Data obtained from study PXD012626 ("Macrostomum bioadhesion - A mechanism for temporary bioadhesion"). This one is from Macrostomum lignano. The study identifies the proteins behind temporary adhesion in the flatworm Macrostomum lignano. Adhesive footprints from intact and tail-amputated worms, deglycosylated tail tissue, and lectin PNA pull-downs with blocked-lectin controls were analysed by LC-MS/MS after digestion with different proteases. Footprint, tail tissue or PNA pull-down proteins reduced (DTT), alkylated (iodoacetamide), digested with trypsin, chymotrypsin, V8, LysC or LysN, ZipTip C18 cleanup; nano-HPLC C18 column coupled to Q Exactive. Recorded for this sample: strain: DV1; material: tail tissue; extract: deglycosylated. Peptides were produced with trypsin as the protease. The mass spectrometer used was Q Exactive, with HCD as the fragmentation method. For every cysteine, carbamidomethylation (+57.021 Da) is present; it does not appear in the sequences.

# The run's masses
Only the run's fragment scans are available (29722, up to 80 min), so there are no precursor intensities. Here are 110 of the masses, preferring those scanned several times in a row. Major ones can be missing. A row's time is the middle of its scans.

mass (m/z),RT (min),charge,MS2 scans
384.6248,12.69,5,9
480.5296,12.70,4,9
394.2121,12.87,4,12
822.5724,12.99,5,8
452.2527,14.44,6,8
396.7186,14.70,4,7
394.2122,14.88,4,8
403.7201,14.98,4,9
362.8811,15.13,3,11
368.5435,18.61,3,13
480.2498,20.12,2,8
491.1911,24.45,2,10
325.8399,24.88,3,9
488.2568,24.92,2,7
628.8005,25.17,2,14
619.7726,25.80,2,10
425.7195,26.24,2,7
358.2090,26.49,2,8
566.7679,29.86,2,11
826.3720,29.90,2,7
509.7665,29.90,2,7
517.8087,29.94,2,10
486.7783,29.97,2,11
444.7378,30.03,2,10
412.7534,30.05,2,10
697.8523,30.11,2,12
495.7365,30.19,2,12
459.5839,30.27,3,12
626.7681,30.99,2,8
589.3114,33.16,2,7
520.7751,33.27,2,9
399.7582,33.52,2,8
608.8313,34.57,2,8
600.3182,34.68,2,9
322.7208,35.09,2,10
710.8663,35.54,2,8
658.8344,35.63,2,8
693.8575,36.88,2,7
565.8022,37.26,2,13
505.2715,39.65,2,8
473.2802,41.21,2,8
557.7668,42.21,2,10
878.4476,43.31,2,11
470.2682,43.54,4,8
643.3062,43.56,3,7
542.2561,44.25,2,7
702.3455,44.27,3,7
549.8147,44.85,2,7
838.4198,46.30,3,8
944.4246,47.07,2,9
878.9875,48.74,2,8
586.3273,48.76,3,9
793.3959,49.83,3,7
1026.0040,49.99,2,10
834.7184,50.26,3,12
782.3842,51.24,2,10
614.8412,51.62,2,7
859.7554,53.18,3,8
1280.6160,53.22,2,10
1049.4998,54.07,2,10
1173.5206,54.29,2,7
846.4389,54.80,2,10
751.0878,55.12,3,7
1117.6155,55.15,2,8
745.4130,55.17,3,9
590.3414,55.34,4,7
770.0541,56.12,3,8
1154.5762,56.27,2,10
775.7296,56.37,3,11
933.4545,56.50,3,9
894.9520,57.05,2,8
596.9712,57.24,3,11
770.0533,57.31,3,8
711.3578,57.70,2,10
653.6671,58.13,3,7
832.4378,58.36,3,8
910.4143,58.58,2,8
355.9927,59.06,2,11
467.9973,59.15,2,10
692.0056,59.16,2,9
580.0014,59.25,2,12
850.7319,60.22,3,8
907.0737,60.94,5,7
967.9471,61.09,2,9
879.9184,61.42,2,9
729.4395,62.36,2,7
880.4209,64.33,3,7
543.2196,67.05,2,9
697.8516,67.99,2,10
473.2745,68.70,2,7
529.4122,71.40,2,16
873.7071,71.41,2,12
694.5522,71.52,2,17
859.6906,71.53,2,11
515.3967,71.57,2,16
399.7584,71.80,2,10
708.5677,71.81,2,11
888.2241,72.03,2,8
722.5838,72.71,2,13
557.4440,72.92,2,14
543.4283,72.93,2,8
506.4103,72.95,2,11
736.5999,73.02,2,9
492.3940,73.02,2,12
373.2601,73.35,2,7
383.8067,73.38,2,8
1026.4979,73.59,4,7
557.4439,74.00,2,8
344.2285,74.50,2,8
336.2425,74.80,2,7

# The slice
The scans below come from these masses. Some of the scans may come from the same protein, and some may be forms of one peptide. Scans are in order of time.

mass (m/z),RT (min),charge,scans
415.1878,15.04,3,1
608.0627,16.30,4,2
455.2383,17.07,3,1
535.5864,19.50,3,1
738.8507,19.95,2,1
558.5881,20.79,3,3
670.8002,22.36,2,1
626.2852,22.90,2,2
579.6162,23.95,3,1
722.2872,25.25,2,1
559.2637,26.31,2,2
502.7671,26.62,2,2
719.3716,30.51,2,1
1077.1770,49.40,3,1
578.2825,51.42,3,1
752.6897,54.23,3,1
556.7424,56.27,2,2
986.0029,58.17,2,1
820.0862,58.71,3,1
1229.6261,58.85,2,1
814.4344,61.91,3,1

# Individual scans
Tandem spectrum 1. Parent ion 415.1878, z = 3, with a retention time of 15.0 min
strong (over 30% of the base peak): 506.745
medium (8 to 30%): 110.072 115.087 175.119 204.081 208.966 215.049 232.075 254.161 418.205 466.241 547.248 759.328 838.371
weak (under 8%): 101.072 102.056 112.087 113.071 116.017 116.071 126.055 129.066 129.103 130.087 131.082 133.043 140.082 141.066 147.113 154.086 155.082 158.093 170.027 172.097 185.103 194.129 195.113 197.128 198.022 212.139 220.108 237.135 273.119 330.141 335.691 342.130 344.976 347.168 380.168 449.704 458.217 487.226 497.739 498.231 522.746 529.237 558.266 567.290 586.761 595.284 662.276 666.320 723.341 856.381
Interpretation: ACPRPDEAGDR 99%
From: Pacifastin domain-containing protein (A0A1I8G3C6)
Matched peaks: AG-CO internal (101.072), Imm-E (102.056), Imm-R-NH3 (112.087), AG internal (129.066), Imm-C(cam) (133.043), y1-NH3 (158.093), y1 (175.119), a2 (204.081), b2 (232.075), PR internal (254.161), y2-NH3 (273.119), y3-NH3 (330.141), PDE internal (342.130), y3 (347.168), y7++ (380.168), y4 (418.205), y8-NH3++ (449.704), y8++ (458.217), PRPD internal (466.241), y9-H2O++ (497.739), y9-NH3++ (498.231), y9++ (506.745), y5-H2O (529.237), y5 (547.248), y10++ (586.761), PRPDE internal (595.284), y6 (662.276), PRPDEA internal (666.320), y7 (759.328)

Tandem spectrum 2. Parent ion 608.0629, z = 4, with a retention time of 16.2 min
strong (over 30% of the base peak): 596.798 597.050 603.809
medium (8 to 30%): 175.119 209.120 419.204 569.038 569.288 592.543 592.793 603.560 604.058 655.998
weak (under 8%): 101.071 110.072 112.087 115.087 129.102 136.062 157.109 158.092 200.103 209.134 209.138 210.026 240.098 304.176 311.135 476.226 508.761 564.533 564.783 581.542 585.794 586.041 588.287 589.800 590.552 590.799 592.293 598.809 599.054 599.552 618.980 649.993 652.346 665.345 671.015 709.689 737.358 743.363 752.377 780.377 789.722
Interpretation: no confident match

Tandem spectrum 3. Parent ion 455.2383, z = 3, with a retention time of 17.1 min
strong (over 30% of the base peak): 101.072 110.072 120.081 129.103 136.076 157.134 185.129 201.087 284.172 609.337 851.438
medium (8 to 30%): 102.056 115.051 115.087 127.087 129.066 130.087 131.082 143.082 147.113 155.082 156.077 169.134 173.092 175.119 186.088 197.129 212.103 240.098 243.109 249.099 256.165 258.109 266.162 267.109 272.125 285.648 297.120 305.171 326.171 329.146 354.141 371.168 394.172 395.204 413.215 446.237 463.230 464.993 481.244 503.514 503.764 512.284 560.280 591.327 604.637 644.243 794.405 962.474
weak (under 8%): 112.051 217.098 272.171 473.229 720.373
Interpretation: LAAEQGGQPVEHK 99%
From: TPR_REGION domain-containing protein (A0A1I8IP94)
Matched peaks: Imm-Q (101.072), Imm-E (102.056), Imm-H (110.072), GG internal (115.051), AA-CO internal (115.087), y1-H2O (129.103), y1-NH3 (130.087), AA internal (143.082), y1 (147.113), a2 (157.134), PV-CO internal (169.134), AE-CO internal (173.092), b2 (185.129), QG internal (186.088), PV internal (197.129), AE internal (201.087), EQ-H2O internal (240.098), QGG internal (243.109), EH-H2O internal (249.099), b3 (256.165), EQ internal (258.109), y2-H2O (266.162), EH internal (267.109), AAE internal (272.125), y2 (284.172), y5++ (305.171), PVE internal (326.171), AEQ internal (329.146), QGGQ internal (371.168), y3-H2O (395.204), y3 (413.215), PVEH internal (463.230), y9-H2O++ (481.244), y4 (512.284), y5-H2O (591.327), y5 (609.337), y6-NH3 (720.373), y8 (851.438), y9-NH3 (962.474)

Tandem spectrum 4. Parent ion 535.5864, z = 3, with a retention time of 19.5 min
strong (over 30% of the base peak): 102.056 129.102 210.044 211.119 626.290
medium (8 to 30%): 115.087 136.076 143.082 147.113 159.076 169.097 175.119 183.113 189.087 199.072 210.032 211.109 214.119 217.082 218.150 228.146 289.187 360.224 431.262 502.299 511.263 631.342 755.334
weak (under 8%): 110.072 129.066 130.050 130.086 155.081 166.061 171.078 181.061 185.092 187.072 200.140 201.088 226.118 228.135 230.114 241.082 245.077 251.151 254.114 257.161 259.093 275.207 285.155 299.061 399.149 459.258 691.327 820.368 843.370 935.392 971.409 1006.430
Interpretation: ARPADDESEEAAAAAK at M+3 90%
From: Adenylate kinase (BOX15_Mlig029167g2, A0A267EG00)
Matched peaks: Imm-E (102.056), y1-H2O (129.102), y1-NH3 (130.086), y1 (147.113), y2-H2O (200.140), b2-NH3 (211.119), AAA internal (214.119), y2 (218.150), b2 (228.146), AAAA internal (285.155), y3 (289.187), y4 (360.224), PADD internal (399.149), y5 (431.262), y6 (502.299), b5 (511.263), b6 (626.290), y7 (631.342), b7 (755.334), b9 (971.409)

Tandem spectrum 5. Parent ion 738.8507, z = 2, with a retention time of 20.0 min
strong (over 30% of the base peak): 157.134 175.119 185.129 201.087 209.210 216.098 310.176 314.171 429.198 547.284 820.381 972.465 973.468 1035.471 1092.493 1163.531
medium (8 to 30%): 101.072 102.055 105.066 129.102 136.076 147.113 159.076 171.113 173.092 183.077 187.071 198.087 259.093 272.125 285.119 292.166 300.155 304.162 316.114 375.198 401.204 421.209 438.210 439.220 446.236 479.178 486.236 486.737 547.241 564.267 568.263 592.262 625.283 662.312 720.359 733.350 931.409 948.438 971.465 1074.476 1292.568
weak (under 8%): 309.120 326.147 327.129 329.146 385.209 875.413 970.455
Interpretation: LAEAGSQSADTAAER 99%
From: Adenylate kinase (BOX15_Mlig029167g2, A0A267EG00)
Matched peaks: Imm-Q (101.072), Imm-E (102.055), a2 (157.134), SA internal (159.076), TA internal (173.092), y1 (175.119), AE-H2O internal (183.077), b2 (185.129), AD internal (187.071), SQ-H2O internal (198.087), AE internal (201.087), SQ internal (216.098), AEA internal (272.125), y2 (304.162), b3 (314.171), AEAG internal (329.146), y3 (375.198), b4 (385.209), y4 (446.236), y5 (547.284), y6 (662.312), y7 (733.350), y8 (820.381), y9-NH3 (931.409), y9 (948.438), y10 (1035.471), y11-H2O (1074.476), y11 (1092.493), y12 (1163.531), y13 (1292.568)

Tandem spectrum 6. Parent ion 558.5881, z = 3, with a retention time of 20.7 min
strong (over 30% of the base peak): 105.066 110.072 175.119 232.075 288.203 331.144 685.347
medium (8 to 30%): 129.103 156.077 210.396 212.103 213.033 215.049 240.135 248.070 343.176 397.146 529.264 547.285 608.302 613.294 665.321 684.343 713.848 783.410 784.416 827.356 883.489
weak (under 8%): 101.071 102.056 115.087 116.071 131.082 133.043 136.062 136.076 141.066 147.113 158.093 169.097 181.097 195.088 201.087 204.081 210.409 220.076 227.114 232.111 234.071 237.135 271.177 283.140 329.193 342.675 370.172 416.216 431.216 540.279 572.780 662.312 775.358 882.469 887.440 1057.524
Interpretation: SCPNASPESVCRPGR 90%
From: Pacifastin domain-containing protein (A0A1I8G3C6)
Matched peaks: Imm-E (102.056), Imm-C(cam) (133.043), y1-NH3 (158.093), y1 (175.119), a2 (220.076), b2 (248.070), y3 (329.193), y7++ (416.216), y9++ (529.264), y10++ (572.780), y11++ (608.302), y12++ (665.321), y13++ (713.848), y9 (1057.524)

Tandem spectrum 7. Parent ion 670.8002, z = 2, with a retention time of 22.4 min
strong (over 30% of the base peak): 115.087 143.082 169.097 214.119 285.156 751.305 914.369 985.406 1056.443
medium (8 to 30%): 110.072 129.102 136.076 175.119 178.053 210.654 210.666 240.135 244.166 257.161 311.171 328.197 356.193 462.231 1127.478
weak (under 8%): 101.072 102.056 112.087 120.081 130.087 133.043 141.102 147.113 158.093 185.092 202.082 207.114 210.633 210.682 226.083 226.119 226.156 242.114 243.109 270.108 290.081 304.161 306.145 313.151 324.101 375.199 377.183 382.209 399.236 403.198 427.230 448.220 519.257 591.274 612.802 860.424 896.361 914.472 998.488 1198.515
Interpretation: AAAAAAYCESAER 99%
From: Pacifastin domain-containing protein (A0A1I8G3C6)
Matched peaks: Imm-E (102.056), Imm-R-NH3 (112.087), a2 (115.087), Imm-C(cam) (133.043), Imm-Y (136.076), b2 (143.082), y1-NH3 (158.093), y1 (175.119), b3 (214.119), a4 (257.161), b4 (285.156), CE internal (290.081), y2 (304.161), AAY internal (306.145), YC internal (324.101), a5 (328.197), b5 (356.193), y3 (375.199), AAAY internal (377.183), a6 (399.236), b6 (427.230), y4 (462.231), y5 (591.274), y6 (751.305), y7-H2O (896.361), y7 (914.369), y8 (985.406), y9 (1056.443), y10 (1127.478), y11 (1198.515)

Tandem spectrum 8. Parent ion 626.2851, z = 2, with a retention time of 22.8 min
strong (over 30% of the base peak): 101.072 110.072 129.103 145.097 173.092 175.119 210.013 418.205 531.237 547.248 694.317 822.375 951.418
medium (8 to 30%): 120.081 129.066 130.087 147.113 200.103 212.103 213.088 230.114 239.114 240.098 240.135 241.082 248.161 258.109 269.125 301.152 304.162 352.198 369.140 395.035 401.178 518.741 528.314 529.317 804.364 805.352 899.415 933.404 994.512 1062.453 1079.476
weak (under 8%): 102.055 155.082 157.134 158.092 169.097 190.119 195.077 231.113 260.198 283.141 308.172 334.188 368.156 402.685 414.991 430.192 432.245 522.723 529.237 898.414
Interpretation: TAQEQFENER 99%
From: EF-hand domain-containing protein (A0A1I8ITI7)
Matched peaks: Imm-Q (101.072), Imm-E (102.055), Imm-F (120.081), a2 (145.097), b2-H2O (155.082), y1-NH3 (158.092), b2 (173.092), y1 (175.119), AQ internal (200.103), QE-CO internal (230.114), QE-H2O internal (240.098), QE internal (258.109), b3-H2O (283.141), b3 (301.152), y2 (304.162), y3-NH3 (401.178), y6-H2O++ (402.685), y3 (418.205), b4 (430.192), y4-H2O (529.237), y8-H2O++ (531.237), y4 (547.248), y5 (694.317), y6-H2O (804.364), y6-NH3 (805.352), y6 (822.375), y7-H2O (933.404), y7 (951.418), y8-NH3 (1062.453), y8 (1079.476)

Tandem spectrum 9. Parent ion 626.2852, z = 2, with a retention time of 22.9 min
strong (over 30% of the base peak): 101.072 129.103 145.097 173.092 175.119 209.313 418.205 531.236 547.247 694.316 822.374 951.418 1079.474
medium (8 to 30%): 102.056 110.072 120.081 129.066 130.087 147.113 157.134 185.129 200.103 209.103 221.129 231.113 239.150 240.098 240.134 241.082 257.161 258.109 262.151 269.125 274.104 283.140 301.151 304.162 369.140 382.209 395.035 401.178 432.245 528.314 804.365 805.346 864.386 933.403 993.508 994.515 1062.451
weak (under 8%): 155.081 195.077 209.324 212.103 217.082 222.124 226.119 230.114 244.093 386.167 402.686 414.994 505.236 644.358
Same precursor as scan 8 and at about the same time. Shared peaks include scan 8's y1, y2, y3, y4, y5, y6, y7 and y8.
Interpretation: TAQEQFENER 99%
From: EF-hand domain-containing protein (A0A1I8ITI7)
Matched peaks: Imm-Q (101.072), Imm-E (102.056), Imm-F (120.081), a2 (145.097), b2-H2O (155.081), b2 (173.092), y1 (175.119), AQ internal (200.103), QE-CO internal (230.114), QE-H2O internal (240.098), EN internal (244.093), QE internal (258.109), b3-H2O (283.140), b3 (301.151), y2 (304.162), QEQ internal (386.167), y3-NH3 (401.178), y6-H2O++ (402.686), y3 (418.205), y8-H2O++ (531.236), y4 (547.247), y5 (694.316), y6-H2O (804.365), y6-NH3 (805.346), y6 (822.374), y7-H2O (933.403), y7 (951.418), y8-NH3 (1062.451), y8 (1079.474)

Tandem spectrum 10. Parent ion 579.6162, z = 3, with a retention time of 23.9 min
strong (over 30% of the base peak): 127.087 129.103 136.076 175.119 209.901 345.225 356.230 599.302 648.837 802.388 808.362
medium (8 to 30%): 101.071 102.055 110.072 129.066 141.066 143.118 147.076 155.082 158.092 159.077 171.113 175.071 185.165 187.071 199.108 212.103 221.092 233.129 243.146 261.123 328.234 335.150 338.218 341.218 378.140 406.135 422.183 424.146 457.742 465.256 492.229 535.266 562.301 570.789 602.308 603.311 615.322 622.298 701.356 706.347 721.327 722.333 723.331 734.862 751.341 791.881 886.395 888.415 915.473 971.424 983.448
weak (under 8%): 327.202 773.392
Interpretation: GPNGDVGPEGRPGSDGLR 99%
From: Fibrillar collagen NC1 domain-containing protein (A0A1I8FY96)
Matched peaks: Imm-E (102.055), a2 (127.087), b2 (155.082), y1-NH3 (158.092), y1 (175.119), y3 (345.225), b5-NH3 (424.146), y9++ (457.742), y11++ (570.789), y12++ (599.302), y13++ (648.837), y7 (701.356), y14++ (706.347), y15++ (734.862), y16++ (791.881)

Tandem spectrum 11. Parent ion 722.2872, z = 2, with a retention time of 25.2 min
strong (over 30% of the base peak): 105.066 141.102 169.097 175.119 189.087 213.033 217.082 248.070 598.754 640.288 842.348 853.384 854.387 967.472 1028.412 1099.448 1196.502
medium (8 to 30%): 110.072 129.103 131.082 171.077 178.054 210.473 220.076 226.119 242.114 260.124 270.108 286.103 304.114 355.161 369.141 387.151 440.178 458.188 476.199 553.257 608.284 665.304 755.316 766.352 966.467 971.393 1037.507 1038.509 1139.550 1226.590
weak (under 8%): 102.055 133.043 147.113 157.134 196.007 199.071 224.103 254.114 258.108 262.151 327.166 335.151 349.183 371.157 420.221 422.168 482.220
Interpretation: SCPAGESDSAFCR 99%
From: Pacifastin domain-containing protein (A0A1I8G3C6)
Matched peaks: Imm-E (102.055), Imm-C(cam) (133.043), y1 (175.119), a2 (220.076), PAG internal (226.119), b2 (248.070), AGE internal (258.108), y2 (335.151), PAGE internal (355.161), y3 (482.220), y4 (553.257), y11++ (598.754), y5 (640.288), y6 (755.316), y7 (842.348), y8 (971.393), y9 (1028.412), y10 (1099.448), y11 (1196.502)
Further peaks fit a co-eluting peptide: SESTAISTGGMASSR/2 at m/z 721.33, with b2 (217.082), y2 (262.151), b3 (304.114), y3 (349.183), y4 (420.221), b5 (476.199), y6 (608.284), y7 (665.304), y8 (766.352), y9 (853.384), y10 (966.467), y11 (1037.507)

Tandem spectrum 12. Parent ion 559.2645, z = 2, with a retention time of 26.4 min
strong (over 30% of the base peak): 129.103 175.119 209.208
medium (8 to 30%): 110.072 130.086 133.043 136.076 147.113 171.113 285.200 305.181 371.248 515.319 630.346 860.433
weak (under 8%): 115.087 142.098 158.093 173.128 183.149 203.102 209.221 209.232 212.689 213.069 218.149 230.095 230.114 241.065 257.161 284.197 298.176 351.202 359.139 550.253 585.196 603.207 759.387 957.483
Interpretation: CPTEDPLSAK 99%
From: Pacifastin domain-containing protein (A0A1I8G3C6)
Matched peaks: y1-H2O (129.103), y1-NH3 (130.086), a1 (133.043), y1 (147.113), y2 (218.149), a2 (230.095), PLS internal (298.176), y3 (305.181), b3 (359.139), y5 (515.319), prec-H2O++ (550.253), b5-H2O (585.196), b5 (603.207), y6 (630.346), y7 (759.387), y8 (860.433), y9 (957.483)

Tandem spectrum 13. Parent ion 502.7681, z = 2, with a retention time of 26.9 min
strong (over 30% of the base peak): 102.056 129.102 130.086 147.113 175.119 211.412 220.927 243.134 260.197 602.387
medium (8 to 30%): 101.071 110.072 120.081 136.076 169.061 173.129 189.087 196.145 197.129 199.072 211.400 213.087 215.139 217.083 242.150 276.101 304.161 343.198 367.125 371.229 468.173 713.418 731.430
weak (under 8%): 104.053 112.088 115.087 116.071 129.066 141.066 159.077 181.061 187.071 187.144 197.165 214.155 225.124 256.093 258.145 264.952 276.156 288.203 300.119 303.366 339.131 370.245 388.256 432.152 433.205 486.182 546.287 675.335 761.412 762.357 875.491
Interpretation: ESGEVKEVK 85%; alternatively anything else 15%
From: WSC domain-containing protein (A0A1I8IQU1)
Matched peaks: a1 (102.056), y1-H2O (129.102), y1-NH3 (130.086), y1 (147.113), a2 (189.087), b2-H2O (199.072), b2 (217.083), b3-H2O (256.093), y5 (602.387), y6-H2O (713.418), y6 (731.430), y8 (875.491)

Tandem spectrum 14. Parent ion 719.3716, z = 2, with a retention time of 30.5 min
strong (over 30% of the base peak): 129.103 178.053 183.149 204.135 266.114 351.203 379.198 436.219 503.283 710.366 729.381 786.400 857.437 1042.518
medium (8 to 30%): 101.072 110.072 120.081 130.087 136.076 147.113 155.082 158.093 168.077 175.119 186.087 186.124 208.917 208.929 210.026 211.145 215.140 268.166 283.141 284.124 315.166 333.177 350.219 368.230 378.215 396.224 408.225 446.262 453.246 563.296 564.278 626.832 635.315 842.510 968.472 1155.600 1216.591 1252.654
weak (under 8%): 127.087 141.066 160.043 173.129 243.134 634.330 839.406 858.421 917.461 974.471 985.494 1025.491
Interpretation: QGPIGQAGPEGLEGK 99%
From: Fibrillar collagen NC1 domain-containing protein (A0A1I8FY96)
Matched peaks: a1 (101.072), GP-CO internal (127.087), y1-H2O (129.103), y1-NH3 (130.087), y1 (147.113), GP internal (155.082), a2 (158.093), b2-H2O (168.077), PI-CO internal (183.149), b2 (186.087), y2-H2O (186.124), y2 (204.135), PI internal (211.145), LE-CO internal (215.140), LE internal (243.134), b3-NH3 (266.114), GPI internal (268.166), b3 (283.141), GPE internal (284.124), y3-H2O (315.166), y3 (333.177), a4 (368.230), b4-H2O (378.215), b4-NH3 (379.198), b4 (396.224), b5-NH3 (436.219), y4 (446.262), b5 (453.246), y5 (503.283), b6-H2O (563.296), b6-NH3 (564.278), y13++ (626.832), b7-H2O (634.330), b7-NH3 (635.315), prec-H2O++ (710.366), y7 (729.381), y8 (786.400), y9 (857.437), y10-NH3 (968.472), b11-H2O (974.471), y10 (985.494), y11-NH3 (1025.491), y11 (1042.518), y12 (1155.600), b13-H2O (1216.591), y13 (1252.654)

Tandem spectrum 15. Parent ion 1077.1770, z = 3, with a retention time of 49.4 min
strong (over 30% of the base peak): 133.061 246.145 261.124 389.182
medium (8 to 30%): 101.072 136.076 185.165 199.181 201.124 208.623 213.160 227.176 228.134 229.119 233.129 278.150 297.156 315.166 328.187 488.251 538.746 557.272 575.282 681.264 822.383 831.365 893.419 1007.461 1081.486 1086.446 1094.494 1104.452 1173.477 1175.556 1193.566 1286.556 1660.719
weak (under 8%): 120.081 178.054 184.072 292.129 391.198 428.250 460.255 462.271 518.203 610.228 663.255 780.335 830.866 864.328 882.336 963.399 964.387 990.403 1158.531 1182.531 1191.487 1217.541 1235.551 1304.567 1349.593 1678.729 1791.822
Interpretation: no confident match

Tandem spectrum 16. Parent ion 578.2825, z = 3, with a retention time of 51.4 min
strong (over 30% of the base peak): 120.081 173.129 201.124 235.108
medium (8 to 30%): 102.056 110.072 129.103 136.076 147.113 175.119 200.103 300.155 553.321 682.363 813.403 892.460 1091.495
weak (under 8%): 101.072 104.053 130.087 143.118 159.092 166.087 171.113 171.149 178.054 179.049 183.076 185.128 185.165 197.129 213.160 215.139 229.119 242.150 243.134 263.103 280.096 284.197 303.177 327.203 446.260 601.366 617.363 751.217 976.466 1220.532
Interpretation: SLAQLEDYMEHIQR 99%
From: Adenylate kinase (BOX15_Mlig029167g2, A0A267EG00)
Matched peaks: Imm-Q (101.072), Imm-E (102.056), Imm-M (104.053), Imm-H (110.072), Imm-Y (136.076), a2 (173.129), y1 (175.119), LA internal (185.128), AQ internal (200.103), b2 (201.124), LE-CO internal (215.139), QL internal (242.150), LE internal (243.134), y2 (303.177), y4 (553.321), y5 (682.363), y6 (813.403), y7 (976.466), y8 (1091.495), y9 (1220.532)

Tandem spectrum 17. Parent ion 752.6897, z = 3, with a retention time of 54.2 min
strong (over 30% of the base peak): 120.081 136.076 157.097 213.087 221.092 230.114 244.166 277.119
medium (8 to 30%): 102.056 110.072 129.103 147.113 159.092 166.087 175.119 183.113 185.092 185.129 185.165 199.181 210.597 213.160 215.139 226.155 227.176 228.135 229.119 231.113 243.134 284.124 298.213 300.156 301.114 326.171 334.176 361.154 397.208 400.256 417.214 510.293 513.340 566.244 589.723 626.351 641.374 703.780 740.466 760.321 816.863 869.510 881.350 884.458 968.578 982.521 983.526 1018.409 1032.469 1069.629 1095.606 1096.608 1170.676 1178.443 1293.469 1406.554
Interpretation: VGAPDLALLIDCHEADMMER 99%
From: Adenylate kinase (BOX15_Mlig029167g2, A0A267EG00)
Matched peaks: Imm-E (102.056), Imm-H (110.072), a2 (129.103), b2 (157.097), y1 (175.119), b3 (228.135), APD internal (284.124), LAL internal (298.213), DLA internal (300.156), PDL internal (326.171), APDL internal (397.208), PDLAL internal (510.293), y4 (566.244), y9++ (589.723), y11++ (703.780), y12++ (760.321), y13++ (816.863), y7 (881.350), y8 (1018.409), b19-H2O++ (1032.469), y9 (1178.443), y10 (1293.469), y11 (1406.554)

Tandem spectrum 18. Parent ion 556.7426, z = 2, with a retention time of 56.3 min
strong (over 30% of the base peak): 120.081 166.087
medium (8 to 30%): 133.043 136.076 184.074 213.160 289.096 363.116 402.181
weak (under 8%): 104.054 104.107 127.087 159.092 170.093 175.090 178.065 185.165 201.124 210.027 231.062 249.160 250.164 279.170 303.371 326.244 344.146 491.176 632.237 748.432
Interpretation: not identified

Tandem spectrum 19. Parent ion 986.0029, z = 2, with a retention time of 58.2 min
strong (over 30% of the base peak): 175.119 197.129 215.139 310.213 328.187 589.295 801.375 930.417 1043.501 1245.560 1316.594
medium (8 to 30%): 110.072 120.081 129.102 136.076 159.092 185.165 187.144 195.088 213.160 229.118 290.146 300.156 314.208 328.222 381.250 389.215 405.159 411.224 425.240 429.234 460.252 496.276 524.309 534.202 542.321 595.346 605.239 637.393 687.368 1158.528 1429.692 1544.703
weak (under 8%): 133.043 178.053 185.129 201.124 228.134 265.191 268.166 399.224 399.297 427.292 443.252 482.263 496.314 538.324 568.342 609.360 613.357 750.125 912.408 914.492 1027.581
Interpretation: LTIVDLASDLEPDEAVDR 99%
From: Adenylate kinase (BOX15_Mlig029167g2, A0A267EG00)
Matched peaks: y1 (175.119), LA internal (185.129), IV-CO internal (185.165), a2 (187.144), b2-H2O (197.129), DL-CO internal (201.124), IV internal (213.160), b2 (215.139), DL internal (229.118), y2 (290.146), DLA internal (300.156), b3-H2O (310.213), TIV internal (314.208), IVD internal (328.187), b3 (328.222), y3 (389.215), VDLA internal (399.224), a4 (399.297), b4 (427.292), TIVD internal (429.234), y4 (460.252), b5-H2O (524.309), b5 (542.321), y5 (589.295), b6-H2O (637.393), y7 (801.375), y8-H2O (912.408), y8 (930.417), y9 (1043.501), y10 (1158.528), y11 (1245.560), y12 (1316.594), y13 (1429.692), y14 (1544.703)

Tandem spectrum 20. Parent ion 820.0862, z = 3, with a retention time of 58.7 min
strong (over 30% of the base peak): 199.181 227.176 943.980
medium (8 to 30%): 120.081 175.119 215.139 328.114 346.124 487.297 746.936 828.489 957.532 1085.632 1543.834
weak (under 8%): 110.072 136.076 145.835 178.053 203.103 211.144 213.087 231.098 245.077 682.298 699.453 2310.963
Interpretation: IITEDPDMTDELKEEIVQLAR 90%
From: a variant or close relative of EF-hand domain-containing protein (A0A1I8ITI7)
Matched peaks: y1 (175.119), a2 (199.181), TE-CO internal (203.103), DP internal (213.087), IT internal (215.139), b2 (227.176), TE internal (231.098), ED internal (245.077), DPD internal (328.114), TED internal (346.124), y4 (487.297), y6 (699.453), y7 (828.489), y16++ (943.980), y8 (957.532), y9 (1085.632), y13 (1543.834)

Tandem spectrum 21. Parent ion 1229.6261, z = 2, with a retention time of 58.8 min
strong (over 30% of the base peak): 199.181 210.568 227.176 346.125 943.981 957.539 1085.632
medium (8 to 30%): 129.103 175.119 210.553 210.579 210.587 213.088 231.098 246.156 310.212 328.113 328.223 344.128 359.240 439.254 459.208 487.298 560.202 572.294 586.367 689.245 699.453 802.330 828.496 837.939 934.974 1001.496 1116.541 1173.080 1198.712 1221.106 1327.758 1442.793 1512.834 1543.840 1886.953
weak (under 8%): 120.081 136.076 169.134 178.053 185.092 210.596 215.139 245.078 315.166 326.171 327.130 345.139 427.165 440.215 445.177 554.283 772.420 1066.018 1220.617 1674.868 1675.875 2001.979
The same neutral mass as scan 20, at another charge and at about the same time. The peaks in common include scan 20's y1, y4, y6, y7, y8, y9, y13 and y16++.
Interpretation: IITEDPDMTDELKEEIVQLAR 99%
From: a variant or close relative of EF-hand domain-containing protein (A0A1I8ITI7)
Matched peaks: y1 (175.119), DP-CO internal (185.092), a2 (199.181), DP internal (213.088), IT internal (215.139), b2 (227.176), TE internal (231.098), ED internal (245.078), y2 (246.156), b3-H2O (310.212), DPD internal (328.113), b3 (328.223), PDM internal (344.128), TED internal (346.125), y3 (359.240), b4-H2O (439.254), PDMT internal (445.177), ITED internal (459.208), y4 (487.298), b5-H2O (554.283), PDMTD internal (560.202), b5 (572.294), y5 (586.367), PDMTDE internal (689.245), y6 (699.453), y13++ (772.420), y7 (828.496), y14++ (837.939), y16-H2O++ (934.974), y16++ (943.981), y8 (957.539), y17++ (1001.496), y18++ (1066.018), y9 (1085.632), y19++ (1116.541), y20++ (1173.080), y10 (1198.712), prec-H2O++ (1220.617), prec-NH3++ (1221.106), y11 (1327.758), y12 (1442.793), y13 (1543.840), y14 (1674.868), y14 isotope (1675.875), y16 (1886.953), y17 (2001.979)

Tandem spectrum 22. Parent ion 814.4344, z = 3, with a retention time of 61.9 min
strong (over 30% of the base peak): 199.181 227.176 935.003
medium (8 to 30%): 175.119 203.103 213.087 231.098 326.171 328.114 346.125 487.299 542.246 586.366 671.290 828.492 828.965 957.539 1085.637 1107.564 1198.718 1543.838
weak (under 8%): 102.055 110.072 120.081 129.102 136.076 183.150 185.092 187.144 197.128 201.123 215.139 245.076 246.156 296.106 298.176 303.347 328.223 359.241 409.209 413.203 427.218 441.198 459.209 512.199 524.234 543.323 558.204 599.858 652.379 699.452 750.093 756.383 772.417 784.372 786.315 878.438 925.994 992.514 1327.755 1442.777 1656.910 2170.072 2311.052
Interpretation: IITEDPDITDELKEEIVQLAR at M+1 99%
From: EF-hand domain-containing protein (A0A1I8ITI7)
Matched peaks: Imm-E (102.055), y1 (175.119), DP-CO internal (185.092), IT-CO internal (187.144), IT-H2O internal (197.128), a2 (199.181), TE-CO internal (203.103), DP internal (213.087), IT internal (215.139), b2 (227.176), TE internal (231.098), ED internal (245.076), y2 (246.156), PDI internal (326.171), DPD internal (328.114), b3 (328.223), TED internal (346.125), y3 (359.241), PDIT internal (427.218), DPDI internal (441.198), ITED internal (459.209), y4 (487.299), PDITD internal (542.246), y9++ (543.323), y5 (586.366), y10++ (599.858), PDITDE internal (671.290), y6 (699.452), a7 (756.383), y13++ (772.417), b7 (784.372), y7 (828.492), y14++ (828.965), y16-H2O++ (925.994), y16++ (935.003), y8 (957.539), y17++ (992.514), y9 (1085.637), y19++ (1107.564), y10 (1198.718), y11 (1327.755), y12 (1442.777), y13 (1543.838), y14 (1656.910)

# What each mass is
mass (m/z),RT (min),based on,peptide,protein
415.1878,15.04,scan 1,ACPRPDEAGDR,Pacifastin domain-containing protein (A0A1I8G3C6)
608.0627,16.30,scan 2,unlabelled,-
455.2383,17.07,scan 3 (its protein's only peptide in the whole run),LAAEQGGQPVEHK,TPR_REGION domain-containing protein (A0A1I8IP94) (rests on one peptide)
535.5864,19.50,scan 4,ARPADDESEEAAAAAK at M+3,Adenylate kinase (A0A267EG00)
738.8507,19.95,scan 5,LAEAGSQSADTAAER,Adenylate kinase (A0A267EG00)
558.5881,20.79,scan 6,SCPNASPESVCRPGR,Pacifastin domain-containing protein (A0A1I8G3C6)
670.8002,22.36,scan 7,AAAAAAYCESAER,Pacifastin domain-containing protein (A0A1I8G3C6)
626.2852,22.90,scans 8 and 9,TAQEQFENER,EF-hand domain-containing protein (A0A1I8ITI7)
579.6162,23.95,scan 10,GPNGDVGPEGRPGSDGLR,Fibrillar collagen NC1 domain-containing protein (A0A1I8FY96)
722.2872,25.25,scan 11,SCPAGESDSAFCR,Pacifastin domain-containing protein (A0A1I8G3C6)
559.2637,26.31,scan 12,CPTEDPLSAK,Pacifastin domain-containing protein (A0A1I8G3C6)
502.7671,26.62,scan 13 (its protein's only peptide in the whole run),ESGEVKEVK,WSC domain-containing protein (A0A1I8IQU1) (rests on one peptide)
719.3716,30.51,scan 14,QGPIGQAGPEGLEGK,Fibrillar collagen NC1 domain-containing protein (A0A1I8FY96)
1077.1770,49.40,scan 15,unlabelled,-
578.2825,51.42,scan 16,SLAQLEDYMEHIQR,Adenylate kinase (A0A267EG00)
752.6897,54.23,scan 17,VGAPDLALLIDCHEADMMER,Adenylate kinase (A0A267EG00)
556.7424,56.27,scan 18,unlabelled,-
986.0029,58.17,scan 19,LTIVDLASDLEPDEAVDR,Adenylate kinase (A0A267EG00)
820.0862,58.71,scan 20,IITEDPDMTDELKEEIVQLAR,a variant or close relative of EF-hand domain-containing protein (A0A1I8ITI7)
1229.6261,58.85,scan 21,IITEDPDMTDELKEEIVQLAR,a variant or close relative of EF-hand domain-containing protein (A0A1I8ITI7)
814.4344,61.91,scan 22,IITEDPDITDELKEEIVQLAR at M+1,EF-hand domain-containing protein (A0A1I8ITI7)

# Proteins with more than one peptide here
- Scans 1, 6, 7, 11 and 12: 5 peptides of Pacifastin domain-containing protein (A0A1I8G3C6). These scans cover residues 66-75, 95-109, 138-150 and 225-248 of its 325 residues.
- Scans 4, 5, 16, 17 and 19: 5 peptides of Adenylate kinase (BOX15_Mlig029167g2, A0A267EG00). These scans cover residues 200-213, 372-389, 419-453 and 523-538 of its 561 residues.
- Scans 8, 9, 20, 21 and 22: 3 peptides of EF-hand domain-containing protein (A0A1I8ITI7) or of its close relatives.
- Scans 10 and 14: 2 peptides of Fibrillar collagen NC1 domain-containing protein (A0A1I8FY96). These scans cover residues 669-683 and 1072-1089 of its 1379 residues.